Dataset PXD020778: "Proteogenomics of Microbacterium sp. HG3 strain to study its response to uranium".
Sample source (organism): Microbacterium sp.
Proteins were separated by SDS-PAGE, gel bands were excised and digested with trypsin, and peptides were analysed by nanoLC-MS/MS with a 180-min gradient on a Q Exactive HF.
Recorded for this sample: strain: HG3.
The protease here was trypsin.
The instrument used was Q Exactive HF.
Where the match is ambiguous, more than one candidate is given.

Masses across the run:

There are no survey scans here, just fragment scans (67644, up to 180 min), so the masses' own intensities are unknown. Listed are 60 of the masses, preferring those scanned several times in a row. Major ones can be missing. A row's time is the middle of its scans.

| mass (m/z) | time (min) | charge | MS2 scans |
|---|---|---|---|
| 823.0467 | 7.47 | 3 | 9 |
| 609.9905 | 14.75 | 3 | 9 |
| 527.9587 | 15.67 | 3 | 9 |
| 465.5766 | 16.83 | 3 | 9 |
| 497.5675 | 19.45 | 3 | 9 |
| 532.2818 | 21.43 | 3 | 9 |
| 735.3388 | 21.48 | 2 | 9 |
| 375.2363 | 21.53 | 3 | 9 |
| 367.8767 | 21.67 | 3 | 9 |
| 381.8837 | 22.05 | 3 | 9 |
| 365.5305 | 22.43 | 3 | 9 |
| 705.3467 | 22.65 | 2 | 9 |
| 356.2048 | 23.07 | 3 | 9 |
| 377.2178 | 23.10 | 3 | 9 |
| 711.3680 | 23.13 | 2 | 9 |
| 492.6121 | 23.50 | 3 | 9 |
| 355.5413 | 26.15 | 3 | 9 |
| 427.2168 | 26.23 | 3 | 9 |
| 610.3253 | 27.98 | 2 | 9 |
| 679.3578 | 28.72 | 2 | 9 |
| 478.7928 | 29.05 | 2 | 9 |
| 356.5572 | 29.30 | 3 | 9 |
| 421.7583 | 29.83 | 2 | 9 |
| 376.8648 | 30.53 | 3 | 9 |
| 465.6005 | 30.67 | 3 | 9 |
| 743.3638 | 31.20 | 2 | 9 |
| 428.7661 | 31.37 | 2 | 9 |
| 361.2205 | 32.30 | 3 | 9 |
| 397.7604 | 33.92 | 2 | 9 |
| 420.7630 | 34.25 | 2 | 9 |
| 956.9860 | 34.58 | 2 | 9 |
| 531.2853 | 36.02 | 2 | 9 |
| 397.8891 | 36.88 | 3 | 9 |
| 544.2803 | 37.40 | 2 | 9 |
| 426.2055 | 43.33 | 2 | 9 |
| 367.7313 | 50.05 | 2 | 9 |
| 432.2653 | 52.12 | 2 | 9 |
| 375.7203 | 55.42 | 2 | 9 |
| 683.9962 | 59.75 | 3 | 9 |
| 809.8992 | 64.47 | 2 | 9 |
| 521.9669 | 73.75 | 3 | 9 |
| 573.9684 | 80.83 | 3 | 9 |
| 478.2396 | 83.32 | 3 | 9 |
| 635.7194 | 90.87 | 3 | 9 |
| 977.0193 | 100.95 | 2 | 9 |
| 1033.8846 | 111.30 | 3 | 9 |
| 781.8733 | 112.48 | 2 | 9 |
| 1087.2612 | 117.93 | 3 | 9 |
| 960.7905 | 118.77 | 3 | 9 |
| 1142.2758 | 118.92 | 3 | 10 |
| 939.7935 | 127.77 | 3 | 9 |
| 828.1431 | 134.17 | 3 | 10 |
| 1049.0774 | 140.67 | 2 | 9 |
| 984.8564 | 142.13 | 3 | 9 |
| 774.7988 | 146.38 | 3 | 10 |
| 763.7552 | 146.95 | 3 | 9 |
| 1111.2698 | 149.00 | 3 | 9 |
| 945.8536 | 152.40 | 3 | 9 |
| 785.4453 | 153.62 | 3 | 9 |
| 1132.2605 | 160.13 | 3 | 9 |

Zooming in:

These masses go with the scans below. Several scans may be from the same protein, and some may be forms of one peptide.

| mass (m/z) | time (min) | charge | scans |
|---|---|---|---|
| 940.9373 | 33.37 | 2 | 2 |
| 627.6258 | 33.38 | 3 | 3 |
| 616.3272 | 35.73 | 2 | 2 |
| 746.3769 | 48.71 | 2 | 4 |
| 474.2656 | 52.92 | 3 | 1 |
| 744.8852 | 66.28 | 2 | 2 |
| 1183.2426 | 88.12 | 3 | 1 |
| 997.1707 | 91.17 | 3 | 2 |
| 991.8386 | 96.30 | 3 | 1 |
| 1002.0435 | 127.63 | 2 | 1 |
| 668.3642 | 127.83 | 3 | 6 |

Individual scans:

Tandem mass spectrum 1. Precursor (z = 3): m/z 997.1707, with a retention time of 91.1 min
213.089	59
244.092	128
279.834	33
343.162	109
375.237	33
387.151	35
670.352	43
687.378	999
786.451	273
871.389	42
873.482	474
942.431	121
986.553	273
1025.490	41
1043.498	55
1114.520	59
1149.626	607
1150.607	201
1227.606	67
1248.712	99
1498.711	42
Sequence: TM[Oxidation]AATHELATALDGVDQVYLSVPSQSLR (very likely)
Annotation:
213.089	59	?
244.092	128	internal DQ
279.834	33	?
343.162	109	internal VDQ
375.237	33	y3
387.151	35	internal DGVD
670.352	43	y6-NH3
687.378	999	y6
786.451	273	y7
871.389	42	b8
873.482	474	y8
942.431	121	b9
986.553	273	y9
1025.490	41	b10-H2O
1043.498	55	b10
1114.520	59	b11
1149.626	607	y10
1150.607	201	?
1227.606	67	b12
1248.712	99	y11
1498.711	42	b15

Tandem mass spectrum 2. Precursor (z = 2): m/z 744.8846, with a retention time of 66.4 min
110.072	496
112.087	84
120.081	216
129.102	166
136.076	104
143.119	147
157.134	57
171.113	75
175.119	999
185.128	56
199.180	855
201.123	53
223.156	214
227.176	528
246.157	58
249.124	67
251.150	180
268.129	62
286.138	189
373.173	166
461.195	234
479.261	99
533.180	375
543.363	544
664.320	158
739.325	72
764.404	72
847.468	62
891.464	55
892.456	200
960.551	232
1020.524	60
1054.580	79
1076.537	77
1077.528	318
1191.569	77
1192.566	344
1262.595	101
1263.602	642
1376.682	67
Sequence: ILADGGAQVTMWAR (near certain)
Annotation:
110.072	496	?
112.087	84	Imm-R-NH3
120.081	216	?
129.102	166	?
136.076	104	?
143.119	147	?
157.134	57	?
171.113	75	?
175.119	999	y1
185.128	56	?
199.180	855	a2
201.123	53	?
223.156	214	?
227.176	528	b2
246.157	58	y2
249.124	67	?
251.150	180	?
268.129	62	?
286.138	189	?
373.173	166	?
461.195	234	?
479.261	99	?
533.180	375	?
543.363	544	?
664.320	158	y5
739.325	72	?
764.404	72	?
847.468	62	?
891.464	55	y7
892.456	200	?
960.551	232	?
1020.524	60	?
1054.580	79	?
1076.537	77	y10
1077.528	318	?
1191.569	77	y11
1192.566	344	?
1262.595	101	y12
1263.602	642	?
1376.682	67	?

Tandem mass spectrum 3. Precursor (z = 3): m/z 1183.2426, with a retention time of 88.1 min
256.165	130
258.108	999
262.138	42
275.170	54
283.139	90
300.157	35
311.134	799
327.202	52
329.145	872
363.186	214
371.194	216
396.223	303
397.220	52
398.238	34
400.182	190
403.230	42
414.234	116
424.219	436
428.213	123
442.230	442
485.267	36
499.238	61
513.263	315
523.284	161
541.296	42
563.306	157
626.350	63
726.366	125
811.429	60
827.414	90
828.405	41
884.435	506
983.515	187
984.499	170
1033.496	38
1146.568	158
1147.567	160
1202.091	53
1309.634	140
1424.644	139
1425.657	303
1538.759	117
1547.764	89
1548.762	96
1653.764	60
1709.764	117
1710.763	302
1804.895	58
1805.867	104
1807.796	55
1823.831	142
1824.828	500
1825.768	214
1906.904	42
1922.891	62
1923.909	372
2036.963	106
Sequence: DAAIAALNAEGM[Oxidation]PSWQ[Deamidated]VGTVGFGPRPAGEFEQGAK via the M+1 peak (toss-up); DAAIAALNAEGM[Oxidation]PSWQVGTVGFGPRPAGEFEQGAK via the M+2 peak (long shot)
Annotation (first sequence):
256.165	130	internal AAI
258.108	999	b3
262.138	42	?
275.170	54	y3
283.139	90	?
300.157	35	?
311.134	799	?
327.202	52	internal AAIA
329.145	872	?
363.186	214	?
371.194	216	b4
396.223	303	?
397.220	52	?
398.238	34	?
400.182	190	?
403.230	42	y4
414.234	116	a5
424.219	436	b5-H2O
428.213	123	internal LNAE
442.230	442	b5
485.267	36	?
499.238	61	?
513.263	315	b6
523.284	161	?
541.296	42	?
563.306	157	?
626.350	63	b7
726.366	125	?
811.429	60	b9
827.414	90	?
828.405	41	?
884.435	506	?
983.515	187	?
984.499	170	?
1033.496	38	y10
1146.568	158	?
1147.567	160	?
1202.091	53	y23(2+)
1309.634	140	?
1424.644	139	?
1425.657	303	?
1538.759	117	?
1547.764	89	y15
1548.762	96	y15 iso1
1653.764	60	?
1709.764	117	?
1710.763	302	?
1804.895	58	y18
1805.867	104	?
1807.796	55	?
1823.831	142	?
1824.828	500	?
1825.768	214	?
1906.904	42	?
1922.891	62	?
1923.909	372	?
2036.963	106	?

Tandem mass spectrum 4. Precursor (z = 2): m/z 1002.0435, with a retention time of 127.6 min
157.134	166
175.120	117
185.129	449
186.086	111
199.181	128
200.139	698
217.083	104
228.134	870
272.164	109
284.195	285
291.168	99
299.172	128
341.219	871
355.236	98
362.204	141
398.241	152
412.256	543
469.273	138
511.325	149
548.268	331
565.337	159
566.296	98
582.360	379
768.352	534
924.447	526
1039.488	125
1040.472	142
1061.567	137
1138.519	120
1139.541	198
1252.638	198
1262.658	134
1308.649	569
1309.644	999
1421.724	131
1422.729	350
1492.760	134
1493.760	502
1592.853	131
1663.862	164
Sequence: NLIAVAIGIVDGVGYGENTK (near certain)
Annotation:
157.134	166	internal IA-CO
175.120	117	?
185.129	449	internal IA
186.086	111	?
199.181	128	?
200.139	698	a2
217.083	104	?
228.134	870	b2
272.164	109	?
284.195	285	internal IAV
291.168	99	?
299.172	128	?
341.219	871	b3
355.236	98	internal IAVA
362.204	141	y3
398.241	152	?
412.256	543	b4
469.273	138	?
511.325	149	b5
548.268	331	y5
565.337	159	b6-NH3
566.296	98	?
582.360	379	b6
768.352	534	y7
924.447	526	y9
1039.488	125	?
1040.472	142	?
1061.567	137	?
1138.519	120	?
1139.541	198	?
1252.638	198	?
1262.658	134	?
1308.649	569	y13
1309.644	999	?
1421.724	131	y14
1422.729	350	?
1492.760	134	y15
1493.760	502	?
1592.853	131	?
1663.862	164	?

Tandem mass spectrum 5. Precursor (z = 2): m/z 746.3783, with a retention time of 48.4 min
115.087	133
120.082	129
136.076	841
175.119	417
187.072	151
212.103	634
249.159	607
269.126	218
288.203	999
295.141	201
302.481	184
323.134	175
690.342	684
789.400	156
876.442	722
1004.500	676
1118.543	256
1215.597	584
Sequence: YLPNGASVTADDLR (near certain)
Annotation:
115.087	133	?
120.082	129	?
136.076	841	Imm-Y
175.119	417	y1
187.072	151	internal AD
212.103	634	internal PN
249.159	607	a2
269.126	218	internal PNG
288.203	999	y2
295.141	201	?
302.481	184	?
323.134	175	?
690.342	684	y6
789.400	156	?
876.442	722	y8
1004.500	676	y10
1118.543	256	y11
1215.597	584	y12

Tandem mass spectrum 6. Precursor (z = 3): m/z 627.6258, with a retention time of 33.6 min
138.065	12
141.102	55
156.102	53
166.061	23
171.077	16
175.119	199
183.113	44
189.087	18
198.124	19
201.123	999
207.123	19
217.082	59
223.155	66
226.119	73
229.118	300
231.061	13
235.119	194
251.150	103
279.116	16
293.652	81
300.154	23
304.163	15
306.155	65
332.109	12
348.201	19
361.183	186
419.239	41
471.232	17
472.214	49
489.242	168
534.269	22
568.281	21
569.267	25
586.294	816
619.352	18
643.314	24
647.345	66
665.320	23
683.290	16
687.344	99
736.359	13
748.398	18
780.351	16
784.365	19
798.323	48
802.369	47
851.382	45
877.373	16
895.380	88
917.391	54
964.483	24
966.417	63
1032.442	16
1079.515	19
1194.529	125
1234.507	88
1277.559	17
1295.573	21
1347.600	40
Sequence: DIAPHLTTDDDTPQGER (near certain)
Annotation:
138.065	12	?
141.102	55	?
156.102	53	?
166.061	23	?
171.077	16	?
175.119	199	y1
183.113	44	?
189.087	18	internal TD-CO
198.124	19	internal PQ-CO
201.123	999	a2
207.123	19	internal PH-CO
217.082	59	internal TD
223.155	66	internal HL-CO
226.119	73	internal PQ
229.118	300	b2
231.061	13	internal DD
235.119	194	internal PH
251.150	103	internal HL
279.116	16	?
293.652	81	y5(2+)
300.154	23	b3
304.163	15	y2
306.155	65	internal APH
332.109	12	internal TDD
348.201	19	internal PHL
361.183	186	y3
419.239	41	internal IAPH
471.232	17	y4-H2O
472.214	49	y4-NH3
489.242	168	y4
534.269	22	b5
568.281	21	y5-H2O
569.267	25	y5-NH3
586.294	816	y5
619.352	18	a6
643.314	24	?
647.345	66	b6
665.320	23	?
683.290	16	?
687.344	99	y6
736.359	13	?
748.398	18	b7
780.351	16	b15-H2O(2+)
784.365	19	y7-H2O
798.323	48	?
802.369	47	y7
851.382	45	?
877.373	16	?
895.380	88	?
917.391	54	y8
964.483	24	b9
966.417	63	?
1032.442	16	?
1079.515	19	?
1194.529	125	b11
1234.507	88	y11
1277.559	17	b12-H2O
1295.573	21	b12
1347.600	40	y12

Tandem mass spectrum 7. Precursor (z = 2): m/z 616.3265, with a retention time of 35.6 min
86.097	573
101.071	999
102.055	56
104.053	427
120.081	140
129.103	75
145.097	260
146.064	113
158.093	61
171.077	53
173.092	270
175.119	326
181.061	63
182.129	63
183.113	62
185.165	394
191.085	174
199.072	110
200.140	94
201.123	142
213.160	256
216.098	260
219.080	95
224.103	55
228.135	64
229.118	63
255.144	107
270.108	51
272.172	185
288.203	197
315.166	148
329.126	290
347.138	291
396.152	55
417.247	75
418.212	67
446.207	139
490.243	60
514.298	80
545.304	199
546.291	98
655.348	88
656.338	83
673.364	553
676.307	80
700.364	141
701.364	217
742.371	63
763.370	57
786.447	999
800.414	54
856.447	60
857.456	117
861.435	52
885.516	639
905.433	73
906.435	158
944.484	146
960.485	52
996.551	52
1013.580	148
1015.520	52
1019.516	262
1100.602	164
Sequence: MSQVIQQELR (near certain)
Annotation:
86.097	573	Imm-L/I
101.071	999	Imm-Q
102.055	56	Imm-E
104.053	427	Imm-M
120.081	140	?
129.103	75	?
145.097	260	?
146.064	113	?
158.093	61	y1-NH3
171.077	53	?
173.092	270	?
175.119	326	y1
181.061	63	?
182.129	63	?
183.113	62	?
185.165	394	internal VI-CO
191.085	174	a2
199.072	110	?
200.140	94	internal QV-CO
201.123	142	?
213.160	256	internal VI
216.098	260	internal SQ
219.080	95	b2
224.103	55	?
228.135	64	internal QV
229.118	63	?
255.144	107	?
270.108	51	?
272.172	185	?
288.203	197	y2
315.166	148	internal SQV
329.126	290	b3-H2O
347.138	291	b3
396.152	55	?
417.247	75	y3
418.212	67	a4
446.207	139	b4
490.243	60	?
514.298	80	?
545.304	199	y4
546.291	98	?
655.348	88	y5-H2O
656.338	83	y5-NH3
673.364	553	y5
676.307	80	?
700.364	141	?
701.364	217	?
742.371	63	?
763.370	57	?
786.447	999	y6
800.414	54	?
856.447	60	?
857.456	117	?
861.435	52	?
885.516	639	y7
905.433	73	?
906.435	158	?
944.484	146	?
960.485	52	?
996.551	52	y8-NH3
1013.580	148	y8
1015.520	52	?
1019.516	262	?
1100.602	164	y9

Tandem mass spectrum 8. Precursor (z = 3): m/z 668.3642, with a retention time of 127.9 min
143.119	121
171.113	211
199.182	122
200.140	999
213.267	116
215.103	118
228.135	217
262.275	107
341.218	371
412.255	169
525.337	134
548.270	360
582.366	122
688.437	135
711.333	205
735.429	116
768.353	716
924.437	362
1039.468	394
Same neutral mass as scan 4, in a different charge state and at about the same time. Recurring here: that scan's b2, b3, b4, b6, y5, y7 and y9.
Sequence: NLIAVAIGIVDGVGYGENTK (very likely)
Annotation:
143.119	121	internal AV-CO
171.113	211	internal AV
199.182	122	?
200.140	999	a2
213.267	116	?
215.103	118	internal VD
228.135	217	b2
262.275	107	?
341.218	371	b3
412.255	169	b4
525.337	134	?
548.270	360	y5
582.366	122	b6
688.437	135	?
711.333	205	y6
735.429	116	?
768.353	716	y7
924.437	362	y9
1039.468	394	y10

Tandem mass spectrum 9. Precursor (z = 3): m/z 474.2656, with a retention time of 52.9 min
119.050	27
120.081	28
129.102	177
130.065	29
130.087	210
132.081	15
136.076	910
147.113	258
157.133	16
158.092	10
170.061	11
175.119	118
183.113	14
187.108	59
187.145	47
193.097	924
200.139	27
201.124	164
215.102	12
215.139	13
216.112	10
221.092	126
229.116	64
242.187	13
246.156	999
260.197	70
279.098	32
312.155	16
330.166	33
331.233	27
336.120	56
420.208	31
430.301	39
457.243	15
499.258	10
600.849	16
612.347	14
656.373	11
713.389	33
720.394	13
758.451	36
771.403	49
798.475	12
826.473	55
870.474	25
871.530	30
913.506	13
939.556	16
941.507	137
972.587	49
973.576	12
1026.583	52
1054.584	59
Sequence: GYDLTLGRDVAIK (near certain)
Annotation:
119.050	27	?
120.081	28	?
129.102	177	y1-H2O
130.065	29	?
130.087	210	y1-NH3
132.081	15	?
136.076	910	Imm-Y
147.113	258	y1
157.133	16	?
158.092	10	?
170.061	11	?
175.119	118	?
183.113	14	?
187.108	59	internal DV-CO
187.145	47	internal LT-CO
193.097	924	a2
200.139	27	?
201.124	164	?
215.102	12	internal DV
215.139	13	internal LT
216.112	10	?
221.092	126	b2
229.116	64	?
242.187	13	y2-H2O
246.156	999	?
260.197	70	y2
279.098	32	internal YD
312.155	16	internal DLT-H2O
330.166	33	internal DLT
331.233	27	y3
336.120	56	b3
420.208	31	?
430.301	39	y4
457.243	15	?
499.258	10	?
600.849	16	y11(2+)
612.347	14	?
656.373	11	?
713.389	33	?
720.394	13	?
758.451	36	y7
771.403	49	?
798.475	12	?
826.473	55	?
870.474	25	?
871.530	30	y8
913.506	13	?
939.556	16	?
941.507	137	?
972.587	49	y9
973.576	12	?
1026.583	52	?
1054.584	59	?

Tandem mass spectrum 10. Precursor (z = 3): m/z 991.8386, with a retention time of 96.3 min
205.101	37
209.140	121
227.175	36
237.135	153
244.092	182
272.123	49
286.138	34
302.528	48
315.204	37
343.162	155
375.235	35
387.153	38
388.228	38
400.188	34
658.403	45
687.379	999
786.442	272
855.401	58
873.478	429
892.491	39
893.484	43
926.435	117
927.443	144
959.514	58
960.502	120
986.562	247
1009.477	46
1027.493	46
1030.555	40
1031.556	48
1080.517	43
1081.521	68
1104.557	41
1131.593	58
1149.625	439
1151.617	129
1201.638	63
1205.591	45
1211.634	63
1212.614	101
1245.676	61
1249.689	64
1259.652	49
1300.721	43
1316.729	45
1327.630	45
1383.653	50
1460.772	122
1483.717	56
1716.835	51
Compared with scan 1, the neutral mass is about 16.00 Da lighter. The peaks in common include that scan's y3, y6, y7, y8, y9 and y10. Moved by the same mass: scan 1's b8 to 855.401, b9 to 926.435, b10 to 1027.493.
Sequence: TMAATHELATALDGVDQVYLSVPSQSLR (very likely)
Annotation:
205.101	37	a2
209.140	121	?
227.175	36	?
237.135	153	?
244.092	182	internal DQ
272.123	49	internal DGV
286.138	34	internal LDG
302.528	48	?
315.204	37	?
343.162	155	internal VDQ
375.235	35	y3
387.153	38	internal DGVD
388.228	38	?
400.188	34	?
658.403	45	?
687.379	999	y6
786.442	272	y7
855.401	58	b8
873.478	429	y8
892.491	39	?
893.484	43	?
926.435	117	b9
927.443	144	?
959.514	58	?
960.502	120	?
986.562	247	y9
1009.477	46	b10-H2O
1027.493	46	b10
1030.555	40	?
1031.556	48	?
1080.517	43	b11-H2O
1081.521	68	?
1104.557	41	?
1131.593	58	?
1149.625	439	y10
1151.617	129	?
1201.638	63	?
1205.591	45	?
1211.634	63	?
1212.614	101	?
1245.676	61	?
1249.689	64	?
1259.652	49	?
1300.721	43	?
1316.729	45	?
1327.630	45	?
1383.653	50	b14
1460.772	122	?
1483.717	56	?
1716.835	51	?

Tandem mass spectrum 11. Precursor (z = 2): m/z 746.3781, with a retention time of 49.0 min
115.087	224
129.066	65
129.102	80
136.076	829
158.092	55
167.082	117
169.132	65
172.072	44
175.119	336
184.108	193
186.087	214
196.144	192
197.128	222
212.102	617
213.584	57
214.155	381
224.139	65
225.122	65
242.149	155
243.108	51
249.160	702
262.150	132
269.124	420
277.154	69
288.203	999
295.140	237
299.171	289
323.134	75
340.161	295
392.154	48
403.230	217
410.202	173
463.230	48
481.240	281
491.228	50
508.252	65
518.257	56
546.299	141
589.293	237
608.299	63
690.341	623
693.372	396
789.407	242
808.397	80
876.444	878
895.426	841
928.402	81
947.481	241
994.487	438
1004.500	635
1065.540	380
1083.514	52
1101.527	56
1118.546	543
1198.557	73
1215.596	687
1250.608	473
Same precursor as scan 5. Recurring here: scan 5's y1, y2, y6, y8, y10, y11 and y12.
Sequence: YLPNGASVTADDLR (near certain)
Annotation:
115.087	224	?
129.066	65	internal GA
129.102	80	?
136.076	829	Imm-Y
158.092	55	y1-NH3
167.082	117	?
169.132	65	?
172.072	44	internal NG
175.119	336	y1
184.108	193	internal PN-CO
186.087	214	?
196.144	192	?
197.128	222	?
212.102	617	internal PN
213.584	57	?
214.155	381	?
224.139	65	?
225.122	65	?
242.149	155	?
243.108	51	internal NGA
249.160	702	a2
262.150	132	?
269.124	420	internal PNG
277.154	69	b2
288.203	999	y2
295.140	237	?
299.171	289	?
323.134	75	?
340.161	295	internal PNGA
392.154	48	?
403.230	217	y3
410.202	173	?
463.230	48	?
481.240	281	?
491.228	50	?
508.252	65	?
518.257	56	y4
546.299	141	?
589.293	237	y5
608.299	63	y12(2+)
690.341	623	y6
693.372	396	?
789.407	242	y7
808.397	80	?
876.444	878	y8
895.426	841	?
928.402	81	?
947.481	241	y9
994.487	438	?
1004.500	635	y10
1065.540	380	?
1083.514	52	?
1101.527	56	?
1118.546	543	y11
1198.557	73	?
1215.596	687	y12
1250.608	473	?

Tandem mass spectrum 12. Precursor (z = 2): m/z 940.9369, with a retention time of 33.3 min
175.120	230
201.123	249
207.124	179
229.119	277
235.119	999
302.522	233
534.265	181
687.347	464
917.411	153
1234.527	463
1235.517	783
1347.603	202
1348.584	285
The same neutral mass as scan 6, in a different charge state and at about the same time. Shared peaks include that scan's b2, b5, y1, y6, y8, y11 and y12.
Sequence: DIAPHLTTDDDTPQGER (very likely)
Annotation:
175.120	230	y1
201.123	249	a2
207.124	179	internal PH-CO
229.119	277	b2
235.119	999	internal PH
302.522	233	?
534.265	181	b5
687.347	464	y6
917.411	153	y8
1234.527	463	y11
1235.517	783	?
1347.603	202	y12
1348.584	285	?

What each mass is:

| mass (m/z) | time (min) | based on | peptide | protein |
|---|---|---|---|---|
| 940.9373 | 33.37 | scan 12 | DIAPHLTTDDDTPQGER | gpsA |
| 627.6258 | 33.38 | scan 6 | DIAPHLTTDDDTPQGER | gpsA |
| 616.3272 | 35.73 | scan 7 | MSQVIQQELR | gpsA |
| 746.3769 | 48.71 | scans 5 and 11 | YLPNGASVTADDLR | - |
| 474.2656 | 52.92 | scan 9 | GYDLTLGRDVAIK | - |
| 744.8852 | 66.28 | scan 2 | ILADGGAQVTMWAR | gpsA |
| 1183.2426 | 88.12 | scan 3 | DAAIAALNAEGM[Oxidation]PSWQ[Deamidated]VGTVGFGPRPAGEFEQGAK via the M+1 peak (uncertain) | - |
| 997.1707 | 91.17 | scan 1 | TM[Oxidation]AATHELATALDGVDQVYLSVPSQSLR | gpsA |
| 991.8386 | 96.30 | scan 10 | TMAATHELATALDGVDQVYLSVPSQSLR | gpsA |
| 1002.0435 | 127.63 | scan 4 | NLIAVAIGIVDGVGYGENTK | gpsA |
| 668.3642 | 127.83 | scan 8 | NLIAVAIGIVDGVGYGENTK | gpsA |

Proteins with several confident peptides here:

- Scans 1, 2, 4, 6, 7, 8, 10 and 12: 5 peptides of Glycerol-3-phosphate dehydrogenase [NAD(P)+] (gpsA, A0AAJ5SL08, Microbacterium maritypicum). These scans cover residues 28-41, 67-94, 126-135, 202-221 and 328-344 of its 377 residues.